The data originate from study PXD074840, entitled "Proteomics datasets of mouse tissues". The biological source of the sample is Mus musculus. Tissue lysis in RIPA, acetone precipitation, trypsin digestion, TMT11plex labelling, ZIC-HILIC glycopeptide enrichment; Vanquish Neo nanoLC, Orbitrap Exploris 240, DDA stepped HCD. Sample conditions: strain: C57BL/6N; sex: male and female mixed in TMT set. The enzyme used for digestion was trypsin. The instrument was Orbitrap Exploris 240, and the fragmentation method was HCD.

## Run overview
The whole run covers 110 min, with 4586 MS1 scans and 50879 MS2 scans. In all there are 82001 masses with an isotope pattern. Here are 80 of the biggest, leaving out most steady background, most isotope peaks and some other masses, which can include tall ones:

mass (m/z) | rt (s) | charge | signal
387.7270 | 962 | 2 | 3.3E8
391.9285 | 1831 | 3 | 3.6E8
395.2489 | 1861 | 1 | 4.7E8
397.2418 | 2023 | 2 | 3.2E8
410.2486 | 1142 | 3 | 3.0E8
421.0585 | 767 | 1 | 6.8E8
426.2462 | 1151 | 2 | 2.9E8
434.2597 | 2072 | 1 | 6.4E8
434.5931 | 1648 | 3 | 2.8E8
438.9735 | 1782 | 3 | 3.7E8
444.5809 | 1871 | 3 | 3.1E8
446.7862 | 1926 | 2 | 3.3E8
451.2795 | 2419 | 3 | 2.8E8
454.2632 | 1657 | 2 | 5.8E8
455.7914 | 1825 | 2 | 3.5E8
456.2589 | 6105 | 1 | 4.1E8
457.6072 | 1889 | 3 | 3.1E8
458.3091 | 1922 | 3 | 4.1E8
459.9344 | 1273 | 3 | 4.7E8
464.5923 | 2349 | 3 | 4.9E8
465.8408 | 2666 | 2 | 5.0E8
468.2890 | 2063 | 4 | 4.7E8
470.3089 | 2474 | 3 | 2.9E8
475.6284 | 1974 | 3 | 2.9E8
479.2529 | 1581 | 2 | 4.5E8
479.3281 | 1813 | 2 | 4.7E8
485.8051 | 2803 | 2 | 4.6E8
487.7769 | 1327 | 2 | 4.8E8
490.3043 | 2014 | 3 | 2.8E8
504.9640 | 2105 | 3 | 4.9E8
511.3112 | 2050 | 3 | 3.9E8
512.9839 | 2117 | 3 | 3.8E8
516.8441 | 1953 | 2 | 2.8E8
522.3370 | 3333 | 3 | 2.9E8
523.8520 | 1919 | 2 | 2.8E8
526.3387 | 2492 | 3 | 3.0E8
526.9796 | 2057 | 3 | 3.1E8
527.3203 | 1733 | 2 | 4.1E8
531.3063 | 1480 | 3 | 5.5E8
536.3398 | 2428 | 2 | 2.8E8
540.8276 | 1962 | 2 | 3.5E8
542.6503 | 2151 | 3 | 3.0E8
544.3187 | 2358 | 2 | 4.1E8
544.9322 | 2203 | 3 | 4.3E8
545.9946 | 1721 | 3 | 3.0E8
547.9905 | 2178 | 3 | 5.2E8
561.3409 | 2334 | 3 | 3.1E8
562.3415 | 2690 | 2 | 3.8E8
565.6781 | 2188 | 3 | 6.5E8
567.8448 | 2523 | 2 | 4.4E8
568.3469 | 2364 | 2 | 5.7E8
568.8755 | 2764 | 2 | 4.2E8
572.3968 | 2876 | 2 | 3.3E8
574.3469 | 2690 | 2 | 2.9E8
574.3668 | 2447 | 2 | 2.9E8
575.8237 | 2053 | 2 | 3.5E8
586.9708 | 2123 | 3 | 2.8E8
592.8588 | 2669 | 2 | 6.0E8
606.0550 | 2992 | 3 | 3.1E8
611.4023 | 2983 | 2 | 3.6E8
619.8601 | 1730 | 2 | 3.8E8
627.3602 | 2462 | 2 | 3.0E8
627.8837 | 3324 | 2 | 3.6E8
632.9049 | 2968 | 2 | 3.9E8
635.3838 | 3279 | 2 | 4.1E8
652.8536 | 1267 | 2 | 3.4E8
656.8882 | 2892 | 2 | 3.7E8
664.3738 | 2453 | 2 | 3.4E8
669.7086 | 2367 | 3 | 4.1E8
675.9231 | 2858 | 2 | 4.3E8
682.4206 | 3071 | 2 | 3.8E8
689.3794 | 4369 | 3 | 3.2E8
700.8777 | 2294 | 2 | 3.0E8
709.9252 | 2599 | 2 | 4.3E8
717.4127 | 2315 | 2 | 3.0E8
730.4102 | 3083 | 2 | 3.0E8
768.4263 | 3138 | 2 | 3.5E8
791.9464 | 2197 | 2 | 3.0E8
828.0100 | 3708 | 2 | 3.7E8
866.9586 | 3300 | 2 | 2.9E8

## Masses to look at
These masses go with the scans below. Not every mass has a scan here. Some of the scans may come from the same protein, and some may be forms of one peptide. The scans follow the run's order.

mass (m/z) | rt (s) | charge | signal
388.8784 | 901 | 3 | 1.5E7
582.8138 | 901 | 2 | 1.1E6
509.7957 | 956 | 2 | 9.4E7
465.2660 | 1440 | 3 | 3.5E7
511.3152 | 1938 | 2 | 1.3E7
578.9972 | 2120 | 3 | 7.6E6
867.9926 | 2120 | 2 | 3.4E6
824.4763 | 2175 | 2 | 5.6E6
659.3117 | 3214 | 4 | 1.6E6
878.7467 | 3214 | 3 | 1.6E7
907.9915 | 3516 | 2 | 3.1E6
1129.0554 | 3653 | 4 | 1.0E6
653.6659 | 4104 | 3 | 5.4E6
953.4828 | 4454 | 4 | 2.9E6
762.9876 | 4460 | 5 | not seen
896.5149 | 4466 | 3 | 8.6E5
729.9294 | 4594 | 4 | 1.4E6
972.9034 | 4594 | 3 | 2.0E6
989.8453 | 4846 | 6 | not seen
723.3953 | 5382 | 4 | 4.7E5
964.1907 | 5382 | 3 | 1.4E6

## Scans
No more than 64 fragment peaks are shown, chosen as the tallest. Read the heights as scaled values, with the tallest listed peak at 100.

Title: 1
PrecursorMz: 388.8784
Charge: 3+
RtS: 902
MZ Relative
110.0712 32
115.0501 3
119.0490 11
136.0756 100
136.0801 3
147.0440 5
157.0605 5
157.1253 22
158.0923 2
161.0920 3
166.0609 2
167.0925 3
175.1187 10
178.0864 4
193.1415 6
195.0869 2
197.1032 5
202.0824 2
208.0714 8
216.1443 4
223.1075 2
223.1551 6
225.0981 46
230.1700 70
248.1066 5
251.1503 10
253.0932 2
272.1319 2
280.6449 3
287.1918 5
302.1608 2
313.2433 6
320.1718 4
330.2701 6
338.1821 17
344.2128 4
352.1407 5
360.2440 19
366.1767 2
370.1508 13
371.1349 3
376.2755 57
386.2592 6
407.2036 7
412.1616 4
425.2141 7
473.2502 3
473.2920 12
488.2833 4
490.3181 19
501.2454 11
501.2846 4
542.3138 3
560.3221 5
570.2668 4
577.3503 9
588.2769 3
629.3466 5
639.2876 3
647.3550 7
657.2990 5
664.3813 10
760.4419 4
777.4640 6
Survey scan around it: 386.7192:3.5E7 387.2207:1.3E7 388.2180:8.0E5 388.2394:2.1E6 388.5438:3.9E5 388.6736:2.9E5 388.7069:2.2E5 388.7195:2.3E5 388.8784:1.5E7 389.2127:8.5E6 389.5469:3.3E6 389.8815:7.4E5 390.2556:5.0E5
Peptide call: YSHLSSNK(tmt)
Assignment confidence: 0.99
From: Peroxisomal coenzyme A diphosphatase NUDT7 (Nudt7, Q99P30)
Peak identities: 110.0712 [immonium H], 136.0756 [immonium Y], 197.1032 [internal-SH-CO], 202.0824 [internal-SN], 223.1075 [a2], 223.1551 [internal-HL-CO], 225.0981 [internal-SH], 230.1700 [cleaved tag], 251.1503 [internal-HL], 320.1718 [internal-SHL-H2O], 338.1821 [internal-SHL], 370.1508 [b3-H2O], 376.2755 [y1], 425.2141 [internal-SHLS], 473.2502 [a4], 473.2920 [y2-NH3], 490.3181 [y2], 501.2454 [b4], 501.2846 [y7 2+], 560.3221 [y3-NH3], 570.2668 [b5-H2O], 577.3503 [y3], 588.2769 [b5], 647.3550 [y4-NH3], 657.2990 [b6-H2O], 664.3813 [y4], 760.4419 [y5-NH3], 777.4640 [y5]

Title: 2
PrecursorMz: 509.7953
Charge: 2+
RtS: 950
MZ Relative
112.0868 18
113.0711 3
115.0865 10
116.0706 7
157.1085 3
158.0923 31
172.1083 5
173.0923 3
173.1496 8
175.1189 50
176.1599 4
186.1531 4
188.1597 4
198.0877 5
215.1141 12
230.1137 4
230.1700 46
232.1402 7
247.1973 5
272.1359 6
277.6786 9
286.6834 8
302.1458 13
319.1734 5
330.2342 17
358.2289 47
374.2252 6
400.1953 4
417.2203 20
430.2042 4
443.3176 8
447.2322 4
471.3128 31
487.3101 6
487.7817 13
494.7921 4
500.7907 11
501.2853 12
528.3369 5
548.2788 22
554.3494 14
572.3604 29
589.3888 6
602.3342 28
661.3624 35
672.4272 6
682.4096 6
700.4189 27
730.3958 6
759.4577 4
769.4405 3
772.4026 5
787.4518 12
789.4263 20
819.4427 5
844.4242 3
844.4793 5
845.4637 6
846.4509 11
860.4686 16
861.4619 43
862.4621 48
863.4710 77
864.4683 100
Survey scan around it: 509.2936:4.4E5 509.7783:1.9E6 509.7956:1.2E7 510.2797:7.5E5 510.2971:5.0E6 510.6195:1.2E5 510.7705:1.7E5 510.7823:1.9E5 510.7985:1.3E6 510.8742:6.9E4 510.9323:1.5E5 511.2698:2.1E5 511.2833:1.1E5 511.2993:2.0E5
Peptide call: (tmt)-QITQSGR
Assignment confidence: 0.99
From: Peroxisomal coenzyme A diphosphatase NUDT7 (Nudt7, Q99P30)
Peak identities: 112.0868 [immonium R-NH3], 157.1085 [y1-H2O], 158.0923 [y1-NH3], 175.1189 [y1], 215.1141 [y2-NH3], 230.1137 [internal-TQ], 230.1700 [cleaved tag], 232.1402 [y2], 302.1458 [y3-NH3], 319.1734 [y3], 330.2342 [a1], 358.2289 [b1], 430.2042 [y4-NH3], 443.3176 [a2], 447.2322 [y4], 471.3128 [b2], 500.7907 [precursor-H2O 2+], 501.2853 [precursor-NH3 2+], 548.2788 [y5], 554.3494 [b3-H2O], 572.3604 [b3], 661.3624 [y6], 672.4272 [a4], 682.4096 [b4-H2O], 700.4189 [b4], 759.4577 [a5], 769.4405 [b5-H2O], 787.4518 [b5], 844.4793 [b6]

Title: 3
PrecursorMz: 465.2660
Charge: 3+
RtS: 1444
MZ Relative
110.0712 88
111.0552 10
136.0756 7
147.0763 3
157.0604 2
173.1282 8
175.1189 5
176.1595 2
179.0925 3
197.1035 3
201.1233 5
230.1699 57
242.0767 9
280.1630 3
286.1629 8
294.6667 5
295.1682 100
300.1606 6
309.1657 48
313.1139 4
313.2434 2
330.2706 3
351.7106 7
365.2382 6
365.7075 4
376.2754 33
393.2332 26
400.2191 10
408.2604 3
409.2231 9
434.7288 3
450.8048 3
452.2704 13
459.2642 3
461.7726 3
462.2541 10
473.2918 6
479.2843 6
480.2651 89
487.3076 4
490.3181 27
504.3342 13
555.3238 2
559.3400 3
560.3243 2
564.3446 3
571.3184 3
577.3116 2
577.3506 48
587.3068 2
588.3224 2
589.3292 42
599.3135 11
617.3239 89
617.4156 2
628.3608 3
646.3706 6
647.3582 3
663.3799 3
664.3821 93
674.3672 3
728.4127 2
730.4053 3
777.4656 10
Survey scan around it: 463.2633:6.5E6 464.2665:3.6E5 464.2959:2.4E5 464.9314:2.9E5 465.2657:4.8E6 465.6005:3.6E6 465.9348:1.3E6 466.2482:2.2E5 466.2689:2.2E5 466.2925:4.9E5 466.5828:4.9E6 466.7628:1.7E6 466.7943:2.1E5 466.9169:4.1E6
Against scan 1, the neutral mass is about 229.16 Da heavier. The peaks in common include scan 1's y1, y2, y3, y4 and y5. Shifted by that mass: that scan's b4 to 730.4053.
Peptide call: (tmt)-YSHLSSNK(tmt)
Assignment confidence: 0.99
From: Peroxisomal coenzyme A diphosphatase NUDT7 (Nudt7, Q99P30)
Peak identities: 110.0712 [immonium H], 136.0756 [immonium Y], 173.1282 [internal-LS-CO], 201.1233 [internal-LS], 230.1699 [cleaved tag], 300.1606 [b3-H2O 2+], 309.1657 [b3 2+], 365.2382 [a1], 365.7075 [b4 2+], 376.2754 [y1], 393.2332 [b1], 400.2191 [b5-H2O 2+], 409.2231 [b5 2+], 452.2704 [a2], 459.2642 [precursor-H2O 3+], 462.2541 [b2-H2O], 473.2918 [y2-NH3], 480.2651 [b2], 490.3181 [y2], 559.3400 [y3-H2O], 560.3243 [y3-NH3], 577.3506 [y3], 589.3292 [a3], 599.3135 [b3-H2O], 617.3239 [b3], 646.3706 [y4-H2O], 647.3582 [y4-NH3], 664.3821 [y4], 730.4053 [b4], 777.4656 [y5]

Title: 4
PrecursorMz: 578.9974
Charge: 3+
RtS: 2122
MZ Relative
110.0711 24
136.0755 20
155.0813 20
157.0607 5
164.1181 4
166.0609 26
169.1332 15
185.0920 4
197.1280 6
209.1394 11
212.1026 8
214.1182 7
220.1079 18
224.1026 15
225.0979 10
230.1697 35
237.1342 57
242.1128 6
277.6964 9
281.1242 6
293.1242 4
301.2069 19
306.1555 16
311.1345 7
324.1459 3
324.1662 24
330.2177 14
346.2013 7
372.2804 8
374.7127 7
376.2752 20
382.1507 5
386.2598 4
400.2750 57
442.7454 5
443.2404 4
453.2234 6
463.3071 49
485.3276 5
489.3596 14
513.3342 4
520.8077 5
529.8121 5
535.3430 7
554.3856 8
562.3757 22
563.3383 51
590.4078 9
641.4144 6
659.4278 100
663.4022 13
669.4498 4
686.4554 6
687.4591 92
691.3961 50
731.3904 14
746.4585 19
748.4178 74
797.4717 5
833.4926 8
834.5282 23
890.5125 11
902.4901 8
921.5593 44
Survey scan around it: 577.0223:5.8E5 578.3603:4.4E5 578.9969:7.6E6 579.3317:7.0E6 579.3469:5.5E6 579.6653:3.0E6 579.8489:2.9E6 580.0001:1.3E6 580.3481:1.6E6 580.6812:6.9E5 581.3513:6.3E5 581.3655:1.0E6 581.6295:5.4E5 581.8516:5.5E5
Peptide call: (tmt)-AVYQGPGSSPVK(tmt)S
Assignment confidence: 0.99
From: Catechol O-methyltransferase (Comt, O88587)
Peak identities: 136.0755 [immonium Y], 155.0813 [internal-GP], 169.1332 [internal-PV-CO], 185.0920 [internal-SP], 197.1280 [internal-PV], 212.1026 [internal-GPG], 224.1026 [internal-PGS-H2O], 230.1697 [cleaved tag], 242.1128 [internal-PGS], 301.2069 [b1], 330.2177 [y4 2+], 372.2804 [a2], 400.2750 [b2], 463.3071 [y2], 535.3430 [a3], 554.3856 [internal-PVK(tmt)], 562.3757 [y3], 563.3383 [b3], 641.4144 [y4-H2O], 659.4278 [y4], 663.4022 [a4], 691.3961 [b4], 731.3904 [b5-NH3], 746.4585 [y5], 748.4178 [b5], 833.4926 [y6], 890.5125 [y7], 902.4901 [b7]

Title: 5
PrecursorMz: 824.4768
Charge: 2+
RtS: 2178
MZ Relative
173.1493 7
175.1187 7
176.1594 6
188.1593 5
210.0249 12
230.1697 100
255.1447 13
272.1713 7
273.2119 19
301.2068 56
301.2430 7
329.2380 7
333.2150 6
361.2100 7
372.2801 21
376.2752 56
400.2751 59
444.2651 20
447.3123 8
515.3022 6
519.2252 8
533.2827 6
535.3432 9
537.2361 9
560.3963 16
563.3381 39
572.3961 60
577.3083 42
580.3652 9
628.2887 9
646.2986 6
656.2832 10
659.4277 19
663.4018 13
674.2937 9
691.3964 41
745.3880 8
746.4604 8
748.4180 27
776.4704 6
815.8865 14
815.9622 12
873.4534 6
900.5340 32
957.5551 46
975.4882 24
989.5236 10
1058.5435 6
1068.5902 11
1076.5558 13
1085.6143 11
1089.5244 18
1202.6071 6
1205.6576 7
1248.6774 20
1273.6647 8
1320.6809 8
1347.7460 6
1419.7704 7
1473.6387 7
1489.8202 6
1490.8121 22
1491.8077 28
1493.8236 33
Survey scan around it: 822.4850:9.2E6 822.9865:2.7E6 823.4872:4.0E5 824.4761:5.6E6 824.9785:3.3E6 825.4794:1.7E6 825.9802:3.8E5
Relative to scan 4, this peptide measures about 87.03 Da lighter. Shared peaks include scan 4's b1, b2, b3, b4 and b5. Moved by the same mass: that scan's y2 to 376.2752 (y1 here), y4 to 572.3961 (y3 here), y5 to 659.4277 (y4 here), y6 to 746.4604 (y5 here).
Peptide call: (tmt)-AVYQGPGSSPVK(tmt)
Assignment confidence: 0.99
From: Catechol O-methyltransferase (Comt, O88587)
Peak identities: 230.1697 [cleaved tag], 273.2119 [a1], 301.2068 [b1], 372.2801 [a2], 376.2752 [y1], 400.2751 [b2], 535.3432 [a3], 563.3381 [b3], 572.3961 [y3], 659.4277 [y4], 663.4018 [a4], 691.3964 [b4], 746.4604 [y5], 748.4180 [b5], 815.9622 [precursor-NH3 2+], 900.5340 [y7], 957.5551 [y8], 989.5236 [b8], 1058.5435 [b9-H2O], 1068.5902 [y9-NH3], 1076.5558 [b9], 1085.6143 [y9], 1248.6774 [y10], 1347.7460 [y11]
Likely also present: (tmt)-VDATEQTDLAK(tmt) (2+), giving 444.2651 [b2], 447.3123 [y2], 515.3022 [b3], 560.3963 [y3], 745.3880 [b5], 776.4704 [y5], 873.4534 [b6], 1089.5244 [b8], 1202.6071 [b9], 1205.6576 [y9], 1320.6809 [y10]

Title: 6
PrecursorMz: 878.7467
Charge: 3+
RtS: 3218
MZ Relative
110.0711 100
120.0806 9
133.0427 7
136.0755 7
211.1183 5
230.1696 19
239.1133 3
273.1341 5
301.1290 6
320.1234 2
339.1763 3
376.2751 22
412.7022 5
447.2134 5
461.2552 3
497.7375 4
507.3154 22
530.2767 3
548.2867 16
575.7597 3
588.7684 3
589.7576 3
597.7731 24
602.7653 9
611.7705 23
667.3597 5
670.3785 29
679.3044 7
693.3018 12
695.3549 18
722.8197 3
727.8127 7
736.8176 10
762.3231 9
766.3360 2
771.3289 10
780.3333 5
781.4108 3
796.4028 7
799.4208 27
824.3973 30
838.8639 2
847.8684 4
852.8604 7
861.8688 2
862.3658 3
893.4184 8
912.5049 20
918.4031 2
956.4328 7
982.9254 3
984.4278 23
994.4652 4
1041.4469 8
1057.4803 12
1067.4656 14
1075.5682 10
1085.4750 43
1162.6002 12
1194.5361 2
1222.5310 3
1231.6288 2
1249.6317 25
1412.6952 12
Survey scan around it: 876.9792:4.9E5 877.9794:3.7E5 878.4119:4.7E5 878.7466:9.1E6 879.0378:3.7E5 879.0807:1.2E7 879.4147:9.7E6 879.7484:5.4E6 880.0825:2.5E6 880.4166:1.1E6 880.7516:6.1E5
Peptide call: (tmt)-GSSSFEC(cam)THYSSYLEYMK(tmt)
Assignment confidence: 0.99
From: Catechol O-methyltransferase (Comt, O88587)
Peak identities: 110.0711 [immonium H], 120.0806 [immonium F], 133.0427 [immonium C(cam)], 136.0755 [immonium Y], 211.1183 [internal-TH-CO], 230.1696 [cleaved tag], 239.1133 [internal-TH], 273.1341 [internal-HY-CO], 301.1290 [internal-HY], 376.2751 [y1], 461.2552 [b3], 507.3154 [y2], 530.2767 [b4-H2O], 548.2867 [b4], 602.7653 [b9-H2O 2+], 611.7705 [b9 2+], 667.3597 [a5], 670.3785 [y3], 693.3018 [b10 2+], 695.3549 [b5], 727.8127 [b11-H2O 2+], 736.8176 [b11 2+], 771.3289 [b12-H2O 2+], 780.3333 [b12 2+], 781.4108 [y4-H2O], 796.4028 [a6], 799.4208 [y4], 824.3973 [b6], 852.8604 [b13-H2O 2+], 861.8688 [b13 2+], 862.3658 [b13 2+ M+1], 912.5049 [y5], 918.4031 [b14 2+], 956.4328 [a7], 982.9254 [b15 2+], 984.4278 [b7], 1057.4803 [a8], 1067.4656 [b8-H2O], 1075.5682 [y6], 1085.4750 [b8], 1162.6002 [y7], 1194.5361 [a9], 1222.5310 [b9], 1231.6288 [y8-H2O], 1249.6317 [y8], 1412.6952 [y9]

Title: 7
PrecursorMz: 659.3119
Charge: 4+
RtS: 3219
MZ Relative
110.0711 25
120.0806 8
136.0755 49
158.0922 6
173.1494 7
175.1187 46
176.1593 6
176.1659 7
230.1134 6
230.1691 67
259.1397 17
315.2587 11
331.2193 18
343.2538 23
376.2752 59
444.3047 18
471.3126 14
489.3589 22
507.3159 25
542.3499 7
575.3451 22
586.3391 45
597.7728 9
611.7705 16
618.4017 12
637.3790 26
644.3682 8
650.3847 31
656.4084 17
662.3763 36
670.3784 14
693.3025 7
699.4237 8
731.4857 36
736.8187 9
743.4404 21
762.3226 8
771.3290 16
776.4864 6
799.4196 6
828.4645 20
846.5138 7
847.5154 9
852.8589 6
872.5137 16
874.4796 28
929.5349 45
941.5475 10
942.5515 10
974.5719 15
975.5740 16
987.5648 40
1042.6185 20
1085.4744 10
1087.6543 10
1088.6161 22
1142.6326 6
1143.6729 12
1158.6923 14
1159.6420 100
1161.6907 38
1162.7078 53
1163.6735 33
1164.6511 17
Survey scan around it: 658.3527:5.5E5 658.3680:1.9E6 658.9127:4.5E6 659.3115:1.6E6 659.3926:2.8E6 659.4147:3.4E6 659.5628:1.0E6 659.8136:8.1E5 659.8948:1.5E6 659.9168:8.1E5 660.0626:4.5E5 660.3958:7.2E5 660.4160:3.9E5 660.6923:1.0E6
The same neutral mass as scan 6, in a different charge state and at about the same time. The peaks in common include scan 6's b8, b9 2+, b10 2+, b11 2+, y1, y2, y3 and y4.
Peptide call: (tmt)-GSSSFEC(cam)THYSSYLEYMK(tmt)
Assignment confidence: 0.90
From: Catechol O-methyltransferase (Comt, O88587)
Peak identities: 110.0711 [immonium H], 120.0806 [immonium F], 136.0755 [immonium Y], 230.1691 [cleaved tag], 376.2752 [y1], 507.3159 [y2], 611.7705 [b9 2+], 670.3784 [y3], 693.3025 [b10 2+], 736.8187 [b11 2+], 771.3290 [b12-H2O 2+], 799.4196 [y4], 852.8589 [b13-H2O 2+], 1085.4744 [b8]
Likely also present: (tmt)-TLMSPLGITR (2+), giving 175.1187 [y1], 444.3047 [b2], 575.3451 [b3], 656.4084 [y6], 662.3763 [b4], 743.4404 [y7], 872.5137 [b6], 874.4796 [y8], 929.5349 [b7], 987.5648 [y9], 1042.6185 [b8]

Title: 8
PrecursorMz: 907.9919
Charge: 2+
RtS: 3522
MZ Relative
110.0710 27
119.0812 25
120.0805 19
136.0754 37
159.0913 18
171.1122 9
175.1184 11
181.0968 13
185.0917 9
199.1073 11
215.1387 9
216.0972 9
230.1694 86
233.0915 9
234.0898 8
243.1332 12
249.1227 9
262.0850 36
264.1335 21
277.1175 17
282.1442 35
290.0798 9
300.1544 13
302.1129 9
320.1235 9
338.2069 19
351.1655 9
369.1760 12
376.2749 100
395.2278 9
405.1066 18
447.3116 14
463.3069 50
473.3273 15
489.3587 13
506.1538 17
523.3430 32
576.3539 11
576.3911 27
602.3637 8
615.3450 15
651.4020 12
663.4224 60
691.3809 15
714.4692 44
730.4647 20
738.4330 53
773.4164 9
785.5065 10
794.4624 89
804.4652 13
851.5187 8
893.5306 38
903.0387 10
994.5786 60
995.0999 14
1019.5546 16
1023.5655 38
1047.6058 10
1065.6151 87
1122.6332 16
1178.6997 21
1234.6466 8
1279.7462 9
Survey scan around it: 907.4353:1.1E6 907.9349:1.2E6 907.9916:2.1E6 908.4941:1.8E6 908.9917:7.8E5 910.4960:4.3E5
Peptide call: not identified

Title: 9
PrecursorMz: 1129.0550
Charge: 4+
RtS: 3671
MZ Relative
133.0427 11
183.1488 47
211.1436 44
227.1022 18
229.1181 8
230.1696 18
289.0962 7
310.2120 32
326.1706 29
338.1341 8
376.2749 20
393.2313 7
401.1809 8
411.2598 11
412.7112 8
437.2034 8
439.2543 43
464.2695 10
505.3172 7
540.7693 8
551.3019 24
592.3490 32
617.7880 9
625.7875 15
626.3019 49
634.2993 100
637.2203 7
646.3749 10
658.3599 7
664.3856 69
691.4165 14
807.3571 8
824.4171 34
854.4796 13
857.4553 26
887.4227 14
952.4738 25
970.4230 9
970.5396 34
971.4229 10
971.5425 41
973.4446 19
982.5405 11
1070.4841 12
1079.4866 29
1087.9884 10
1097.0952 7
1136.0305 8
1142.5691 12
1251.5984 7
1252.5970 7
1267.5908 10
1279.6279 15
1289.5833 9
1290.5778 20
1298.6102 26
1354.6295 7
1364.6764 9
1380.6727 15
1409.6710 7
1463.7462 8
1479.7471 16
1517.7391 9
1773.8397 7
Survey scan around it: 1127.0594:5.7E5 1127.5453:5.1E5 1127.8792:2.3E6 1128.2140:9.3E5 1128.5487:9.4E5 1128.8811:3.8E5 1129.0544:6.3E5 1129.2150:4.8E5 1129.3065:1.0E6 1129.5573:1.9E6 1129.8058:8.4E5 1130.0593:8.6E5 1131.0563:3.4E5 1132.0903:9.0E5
Peptide call: no reliable match

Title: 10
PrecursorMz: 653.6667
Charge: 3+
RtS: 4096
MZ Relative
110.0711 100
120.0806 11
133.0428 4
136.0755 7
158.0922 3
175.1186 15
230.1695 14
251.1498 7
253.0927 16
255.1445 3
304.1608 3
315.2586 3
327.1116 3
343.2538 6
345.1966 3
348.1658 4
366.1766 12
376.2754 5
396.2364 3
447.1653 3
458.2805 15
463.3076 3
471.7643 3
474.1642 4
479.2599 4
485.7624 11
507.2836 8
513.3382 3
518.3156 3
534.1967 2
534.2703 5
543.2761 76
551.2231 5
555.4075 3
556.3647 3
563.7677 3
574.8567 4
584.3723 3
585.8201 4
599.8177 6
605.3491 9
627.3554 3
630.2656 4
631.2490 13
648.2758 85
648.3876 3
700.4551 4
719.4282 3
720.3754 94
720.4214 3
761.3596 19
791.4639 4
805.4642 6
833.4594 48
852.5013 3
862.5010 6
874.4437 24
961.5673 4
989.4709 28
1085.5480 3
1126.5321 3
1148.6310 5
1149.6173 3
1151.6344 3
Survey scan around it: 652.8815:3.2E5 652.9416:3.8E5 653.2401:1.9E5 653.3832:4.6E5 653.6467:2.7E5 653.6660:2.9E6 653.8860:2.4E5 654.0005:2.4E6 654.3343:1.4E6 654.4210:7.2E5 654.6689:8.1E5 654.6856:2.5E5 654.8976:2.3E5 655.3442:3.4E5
Peptide call: (tmt)-IDFDLHDLIPSC(cam)ER
Assignment confidence: 0.99
From: Peroxisomal coenzyme A diphosphatase NUDT7 (Nudt7, Q99P30)
Peak identities: 110.0711 [immonium H], 120.0806 [immonium F], 133.0428 [immonium C(cam)], 158.0922 [y1-NH3], 175.1186 [y1], 230.1695 [cleaved tag], 251.1498 [internal-LH], 253.0927 [internal-HD], 304.1608 [y2], 315.2586 [a1], 343.2538 [b1], 366.1766 [internal-DLH], 447.1653 [y3-NH3], 458.2805 [b2], 474.1642 [internal-PSC(cam)E], 479.2599 [internal-LHDL], 485.7624 [b6 2+], 534.1967 [y4-NH3], 534.2703 [b7-H2O 2+], 543.2761 [b7 2+], 551.2231 [y4], 563.7677 [y9 2+], 599.8177 [b8 2+], 605.3491 [b3], 630.2656 [y5-H2O], 631.2490 [y5-NH3], 648.2758 [y5], 720.3754 [b4], 761.3596 [y6], 805.4642 [a5], 833.4594 [b5], 874.4437 [y7], 989.4709 [y8], 1085.5480 [b7], 1126.5321 [y9]

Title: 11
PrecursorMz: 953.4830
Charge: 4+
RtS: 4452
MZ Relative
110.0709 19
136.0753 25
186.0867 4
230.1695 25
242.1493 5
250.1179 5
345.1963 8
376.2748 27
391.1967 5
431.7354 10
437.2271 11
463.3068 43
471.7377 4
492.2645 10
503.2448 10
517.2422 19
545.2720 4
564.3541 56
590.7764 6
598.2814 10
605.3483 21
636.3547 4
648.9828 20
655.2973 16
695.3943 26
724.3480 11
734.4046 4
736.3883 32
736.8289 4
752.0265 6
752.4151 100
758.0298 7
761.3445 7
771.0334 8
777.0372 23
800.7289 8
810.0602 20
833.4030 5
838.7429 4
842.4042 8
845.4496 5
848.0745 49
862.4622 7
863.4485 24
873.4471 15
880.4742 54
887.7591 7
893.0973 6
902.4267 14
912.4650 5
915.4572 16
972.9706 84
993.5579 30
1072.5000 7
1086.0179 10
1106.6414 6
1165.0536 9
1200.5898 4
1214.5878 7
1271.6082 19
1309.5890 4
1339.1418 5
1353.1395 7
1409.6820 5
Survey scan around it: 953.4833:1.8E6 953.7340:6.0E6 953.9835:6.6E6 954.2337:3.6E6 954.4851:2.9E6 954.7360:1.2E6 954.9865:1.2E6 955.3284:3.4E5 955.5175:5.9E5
Peptide call: (tmt)-DFIMHC(cam)FEYK(tmt)DPETGVNYLIQGMTSK(tmt)
Assignment confidence: 0.99
From: Peroxisomal coenzyme A diphosphatase NUDT7 (Nudt7, Q99P30)
Peak identities: 110.0709 [immonium H], 136.0753 [immonium Y], 186.0867 [internal-QG], 230.1695 [cleaved tag], 242.1493 [internal-IQ], 345.1963 [b1], 376.2748 [y1], 391.1967 [internal-NYL], 431.7354 [y6-H2O 2+], 437.2271 [b5 2+], 463.3068 [y2], 492.2645 [b2], 517.2422 [b6 2+], 564.3541 [y3], 590.7764 [b7 2+], 598.2814 [internal-PETGVN], 605.3483 [b3], 636.3547 [internal-YK(tmt)D], 648.9828 [b11 3+], 655.2973 [b8 2+], 695.3943 [y4], 724.3480 [b13 3+], 734.4046 [y5-H2O], 736.3883 [b4], 736.8289 [b9 2+], 752.4151 [y5], 758.0298 [b14 3+], 777.0372 [b15 3+], 810.0602 [b16 3+], 845.4496 [a5], 848.0745 [b17 3+], 862.4622 [y6-H2O], 863.4485 [y6-NH3], 873.4471 [b5], 880.4742 [y6], 902.4267 [b18 3+], 915.4572 [b10 2+], 972.9706 [b11 2+], 993.5579 [y7], 1086.0179 [b13 2+], 1106.6414 [y8], 1165.0536 [b15 2+], 1214.5878 [b16 2+], 1271.6082 [b17 2+], 1309.5890 [b8], 1353.1395 [b18 2+], 1409.6820 [b19 2+]

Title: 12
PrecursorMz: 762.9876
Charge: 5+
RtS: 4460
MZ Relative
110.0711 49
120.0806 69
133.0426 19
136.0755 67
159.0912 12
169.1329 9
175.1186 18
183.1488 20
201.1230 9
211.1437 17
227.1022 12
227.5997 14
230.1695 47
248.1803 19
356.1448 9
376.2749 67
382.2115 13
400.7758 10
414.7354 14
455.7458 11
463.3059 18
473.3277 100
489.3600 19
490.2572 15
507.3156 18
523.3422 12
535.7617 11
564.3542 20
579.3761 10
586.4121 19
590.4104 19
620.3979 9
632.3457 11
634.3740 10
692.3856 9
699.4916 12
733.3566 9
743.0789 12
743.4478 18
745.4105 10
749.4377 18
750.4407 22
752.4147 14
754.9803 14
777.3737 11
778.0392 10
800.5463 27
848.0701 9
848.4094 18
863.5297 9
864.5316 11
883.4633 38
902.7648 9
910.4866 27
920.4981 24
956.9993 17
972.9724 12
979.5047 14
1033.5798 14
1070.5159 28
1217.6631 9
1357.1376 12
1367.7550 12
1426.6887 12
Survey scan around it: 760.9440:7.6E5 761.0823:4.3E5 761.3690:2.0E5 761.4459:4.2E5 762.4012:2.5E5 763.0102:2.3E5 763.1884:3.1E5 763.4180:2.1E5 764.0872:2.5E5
Same neutral mass as scan 11, at another charge and at about the same time. Recurring here: scan 11's b11 2+, b17 3+, y1, y2, y3 and y5.
Peptide call: (tmt)-DFIMHC(cam)FEYK(tmt)DPETGVNYLIQGMTSK(tmt)
Assignment confidence: 0.90
From: Peroxisomal coenzyme A diphosphatase NUDT7 (Nudt7, Q99P30)
Peak identities: 110.0711 [immonium H], 120.0806 [immonium F], 133.0426 [immonium C(cam)], 136.0755 [immonium Y], 230.1695 [cleaved tag], 376.2749 [y1], 463.3059 [y2], 564.3542 [y3], 752.4147 [y5], 848.0701 [b17 3+], 848.4094 [b17 3+ M+1], 972.9724 [b11 2+]

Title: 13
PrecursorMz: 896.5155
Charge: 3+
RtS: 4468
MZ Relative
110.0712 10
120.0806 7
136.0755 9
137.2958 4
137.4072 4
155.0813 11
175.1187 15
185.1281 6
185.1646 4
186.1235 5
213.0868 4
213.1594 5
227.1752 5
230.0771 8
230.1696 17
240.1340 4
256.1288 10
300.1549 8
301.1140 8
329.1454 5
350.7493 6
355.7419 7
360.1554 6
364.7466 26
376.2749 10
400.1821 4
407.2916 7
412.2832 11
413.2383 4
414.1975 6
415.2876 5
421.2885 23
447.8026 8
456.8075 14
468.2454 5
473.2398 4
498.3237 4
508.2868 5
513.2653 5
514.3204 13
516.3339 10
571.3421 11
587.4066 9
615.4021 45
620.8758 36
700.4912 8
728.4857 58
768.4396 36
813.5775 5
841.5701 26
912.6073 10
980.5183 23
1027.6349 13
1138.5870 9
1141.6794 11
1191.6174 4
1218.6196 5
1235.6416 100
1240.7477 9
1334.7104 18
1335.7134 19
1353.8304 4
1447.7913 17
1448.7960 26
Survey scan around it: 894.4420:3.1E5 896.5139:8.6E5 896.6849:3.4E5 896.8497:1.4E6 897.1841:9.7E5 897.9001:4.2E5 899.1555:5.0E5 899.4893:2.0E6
Peptide call: K(tmt)GTVLLADNVIVPGTPDFLAYVR
Assignment confidence: 0.95
From: Catechol O-methyltransferase (Comt, O88587)
Peak identities: 120.0806 [immonium F], 136.0755 [immonium Y], 155.0813 [internal-PG], 175.1187 [y1], 185.1281 [internal-LA], 185.1646 [internal-VL-CO], 213.0868 [internal-PD], 213.1594 [internal-VL], 227.1752 [internal-LL], 230.0771 [internal-DN], 230.1696 [cleaved tag], 256.1288 [internal-PGT], 300.1549 [internal-LAD], 301.1140 [internal-ADN], 329.1454 [internal-DNV], 355.7419 [b5-H2O 2+], 360.1554 [internal-PDF], 364.7466 [b5 2+], 400.1821 [internal-ADNV], 412.2832 [b6-H2O 2+], 413.2383 [internal-LLAD], 414.1975 [internal-LADN], 415.2876 [b2], 421.2885 [b6 2+], 447.8026 [b7-H2O 2+], 456.8075 [b7 2+], 473.2398 [internal-PDFL], 498.3237 [b3-H2O], 508.2868 [y4], 514.3204 [b8 2+], 516.3339 [b3], 571.3421 [b9 2+], 587.4066 [a4], 615.4021 [b4], 620.8758 [b10 2+], 700.4912 [a5], 728.4857 [b5], 768.4396 [y6], 813.5775 [a6], 841.5701 [b6], 912.6073 [b7], 980.5183 [y8], 1027.6349 [b8], 1138.5870 [y10], 1141.6794 [b9], 1218.6196 [y11-NH3], 1235.6416 [y11], 1240.7477 [b10], 1334.7104 [y12], 1335.7134 [y12 M+1], 1353.8304 [b11], 1447.7913 [y13], 1448.7960 [y13 M+1]

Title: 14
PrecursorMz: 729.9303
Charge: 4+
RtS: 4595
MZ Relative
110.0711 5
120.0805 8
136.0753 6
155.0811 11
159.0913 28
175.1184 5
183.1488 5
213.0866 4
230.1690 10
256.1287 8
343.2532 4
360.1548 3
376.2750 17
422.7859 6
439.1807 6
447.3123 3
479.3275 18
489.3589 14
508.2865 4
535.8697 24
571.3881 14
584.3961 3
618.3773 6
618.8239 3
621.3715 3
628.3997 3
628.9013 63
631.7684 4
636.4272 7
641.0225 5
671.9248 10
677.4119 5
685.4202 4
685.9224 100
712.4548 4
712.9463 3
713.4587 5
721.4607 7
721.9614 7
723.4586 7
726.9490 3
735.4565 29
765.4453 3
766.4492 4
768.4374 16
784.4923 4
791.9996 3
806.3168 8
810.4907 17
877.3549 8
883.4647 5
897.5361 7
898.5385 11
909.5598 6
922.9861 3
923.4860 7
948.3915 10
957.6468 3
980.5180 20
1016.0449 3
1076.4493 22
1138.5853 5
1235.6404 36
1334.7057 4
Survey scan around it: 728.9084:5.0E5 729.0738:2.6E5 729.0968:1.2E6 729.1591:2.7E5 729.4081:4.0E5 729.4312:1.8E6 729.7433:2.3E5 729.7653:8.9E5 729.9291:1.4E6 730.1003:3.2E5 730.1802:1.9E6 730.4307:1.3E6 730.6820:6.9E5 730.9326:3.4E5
Relative to scan 13, the neutral mass is about 229.17 Da heavier. The peaks in common include scan 13's y1, y4, y6, y8, y10, y11 and y12. Moved by the same mass, divided by the ion's charge: that scan's b5 to 957.6468, b5 2+ to 479.3275, b6 2+ to 535.8697, b7 2+ to 571.3881, b8 2+ to 628.9013.
Peptide call: (tmt)-K(tmt)GTVLLADNVIVPGTPDFLAYVR
Assignment confidence: 0.99
From: Catechol O-methyltransferase (Comt, O88587)
Peak identities: 120.0805 [immonium F], 136.0753 [immonium Y], 155.0811 [internal-PG], 175.1184 [y1], 213.0866 [internal-PD], 230.1690 [cleaved tag], 256.1287 [internal-PGT], 360.1548 [internal-PDF], 422.7859 [b4 2+], 479.3275 [b5 2+], 508.2865 [y4], 535.8697 [b6 2+], 571.3881 [b7 2+], 621.3715 [y5], 628.9013 [b8 2+], 677.4119 [b9-NH3 2+], 685.9224 [b9 2+], 726.9490 [b10-NH3 2+], 735.4565 [b10 2+], 768.4374 [y6], 791.9996 [b11 2+], 883.4647 [y7], 909.5598 [b14-H2O 2+], 957.6468 [b5], 980.5180 [y8], 1138.5853 [y10], 1235.6404 [y11], 1334.7057 [y12]

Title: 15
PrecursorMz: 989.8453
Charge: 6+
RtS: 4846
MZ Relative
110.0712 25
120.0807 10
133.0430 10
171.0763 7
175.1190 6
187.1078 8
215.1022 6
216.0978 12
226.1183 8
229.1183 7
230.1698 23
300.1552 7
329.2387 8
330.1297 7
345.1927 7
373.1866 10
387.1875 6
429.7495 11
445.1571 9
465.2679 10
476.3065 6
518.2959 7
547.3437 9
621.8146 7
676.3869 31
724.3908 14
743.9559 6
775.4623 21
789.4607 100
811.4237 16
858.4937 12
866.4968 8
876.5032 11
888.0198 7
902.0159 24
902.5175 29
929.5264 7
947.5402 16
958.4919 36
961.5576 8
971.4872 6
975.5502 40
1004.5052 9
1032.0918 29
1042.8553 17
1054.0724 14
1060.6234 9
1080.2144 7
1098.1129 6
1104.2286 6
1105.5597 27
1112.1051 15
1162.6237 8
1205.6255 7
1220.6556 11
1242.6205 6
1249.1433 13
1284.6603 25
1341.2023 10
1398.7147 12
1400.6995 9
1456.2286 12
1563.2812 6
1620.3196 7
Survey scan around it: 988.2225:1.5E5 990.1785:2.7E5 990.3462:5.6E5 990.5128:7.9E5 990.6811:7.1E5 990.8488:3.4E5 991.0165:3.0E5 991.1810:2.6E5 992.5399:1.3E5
Peptide call: no peptide assigned

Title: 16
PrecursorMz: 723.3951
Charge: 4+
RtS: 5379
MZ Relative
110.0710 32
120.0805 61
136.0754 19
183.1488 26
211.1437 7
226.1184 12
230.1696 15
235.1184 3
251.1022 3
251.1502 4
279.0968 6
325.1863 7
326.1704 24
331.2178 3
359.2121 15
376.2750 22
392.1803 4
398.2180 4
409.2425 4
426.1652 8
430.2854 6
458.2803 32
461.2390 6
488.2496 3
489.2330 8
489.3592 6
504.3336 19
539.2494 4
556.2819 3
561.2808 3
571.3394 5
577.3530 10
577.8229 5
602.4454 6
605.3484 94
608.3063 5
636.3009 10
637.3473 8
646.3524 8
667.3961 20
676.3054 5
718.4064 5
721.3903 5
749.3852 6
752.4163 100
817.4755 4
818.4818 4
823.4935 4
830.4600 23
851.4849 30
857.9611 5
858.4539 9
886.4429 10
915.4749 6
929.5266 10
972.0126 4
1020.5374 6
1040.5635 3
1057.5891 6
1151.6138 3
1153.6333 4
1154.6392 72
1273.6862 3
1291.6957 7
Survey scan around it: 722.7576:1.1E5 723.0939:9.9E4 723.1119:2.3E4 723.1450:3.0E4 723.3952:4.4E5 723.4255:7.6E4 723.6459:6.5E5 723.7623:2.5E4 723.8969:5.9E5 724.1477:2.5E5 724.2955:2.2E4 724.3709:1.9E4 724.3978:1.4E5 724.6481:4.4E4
Peptide call: (tmt)-EVFFVPLDYFLHPQVYYQK(tmt)
Assignment confidence: 0.99
From: Peroxisomal coenzyme A diphosphatase NUDT7 (Nudt7, Q99P30)
Peak identities: 110.0710 [immonium H], 120.0805 [immonium F], 136.0754 [immonium Y], 183.1488 [internal-PL-CO], 211.1437 [internal-PL], 226.1184 [internal-PQ], 230.1696 [cleaved tag], 235.1184 [internal-HP], 251.1022 [internal-DY-CO], 251.1502 [internal-LH], 279.0968 [internal-DY], 325.1863 [internal-PQV], 326.1704 [internal-PLD], 331.2178 [a1], 359.2121 [b1], 376.2750 [y1], 392.1803 [internal-LDY], 398.2180 [internal-FLH], 426.1652 [internal-DYF], 430.2854 [a2], 458.2803 [b2], 488.2496 [internal-PQVY], 489.2330 [internal-PLDY], 504.3336 [y2], 539.2494 [internal-LDYF], 561.2808 [internal-YFLH], 577.3530 [a3], 577.8229 [y7 2+], 605.3484 [b3], 636.3009 [internal-PLDYF], 646.3524 [y8 2+], 667.3961 [y3], 749.3852 [internal-PLDYFL], 752.4163 [b4], 823.4935 [a5], 830.4600 [y4], 851.4849 [b5], 857.9611 [y11 2+], 915.4749 [y12 2+], 929.5266 [y5], 972.0126 [y13 2+], 1020.5374 [y14 2+], 1040.5635 [y6-NH3], 1057.5891 [y6], 1154.6392 [y7], 1291.6957 [y8]

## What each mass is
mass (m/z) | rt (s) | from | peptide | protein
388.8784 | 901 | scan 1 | YSHLSSNK(tmt) | Nudt7
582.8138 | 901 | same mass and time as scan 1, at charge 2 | YSHLSSNK(tmt) | Nudt7
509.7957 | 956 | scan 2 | (tmt)-QITQSGR | Nudt7
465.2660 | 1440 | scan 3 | (tmt)-YSHLSSNK(tmt) | Nudt7
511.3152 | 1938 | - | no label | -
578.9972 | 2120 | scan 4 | (tmt)-AVYQGPGSSPVK(tmt)S | Comt
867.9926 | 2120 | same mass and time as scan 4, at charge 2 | (tmt)-AVYQGPGSSPVK(tmt)S | Comt
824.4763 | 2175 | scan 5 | (tmt)-AVYQGPGSSPVK(tmt) | Comt
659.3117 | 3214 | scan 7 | (tmt)-GSSSFEC(cam)THYSSYLEYMK(tmt) | Comt
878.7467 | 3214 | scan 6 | (tmt)-GSSSFEC(cam)THYSSYLEYMK(tmt) | Comt
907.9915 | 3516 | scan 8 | no label | -
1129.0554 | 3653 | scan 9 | no label | -
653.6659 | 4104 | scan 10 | (tmt)-IDFDLHDLIPSC(cam)ER | Nudt7
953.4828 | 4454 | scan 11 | (tmt)-DFIMHC(cam)FEYK(tmt)DPETGVNYLIQGMTSK(tmt) | Nudt7
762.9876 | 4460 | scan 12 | (tmt)-DFIMHC(cam)FEYK(tmt)DPETGVNYLIQGMTSK(tmt) | Nudt7
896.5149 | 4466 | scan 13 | K(tmt)GTVLLADNVIVPGTPDFLAYVR | Comt
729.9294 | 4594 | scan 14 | (tmt)-K(tmt)GTVLLADNVIVPGTPDFLAYVR | Comt
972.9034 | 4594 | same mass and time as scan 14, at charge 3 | (tmt)-K(tmt)GTVLLADNVIVPGTPDFLAYVR | Comt
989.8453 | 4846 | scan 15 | no label | -
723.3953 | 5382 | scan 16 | (tmt)-EVFFVPLDYFLHPQVYYQK(tmt) | Nudt7
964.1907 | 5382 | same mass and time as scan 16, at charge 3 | (tmt)-EVFFVPLDYFLHPQVYYQK(tmt) | Nudt7

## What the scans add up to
- Scans 1, 2, 3, 10, 11, 12 and 16: 5 peptides of Peroxisomal coenzyme A diphosphatase NUDT7 (Nudt7, Q99P30). These scans cover residues 32-39, 143-194 and 212-225 of its 236 residues.
- Scans 4, 5, 6, 7, 13 and 14: 4 peptides of Catechol O-methyltransferase (Comt, O88587). These scans cover residues 205-245 and 253-265 of its 265 residues.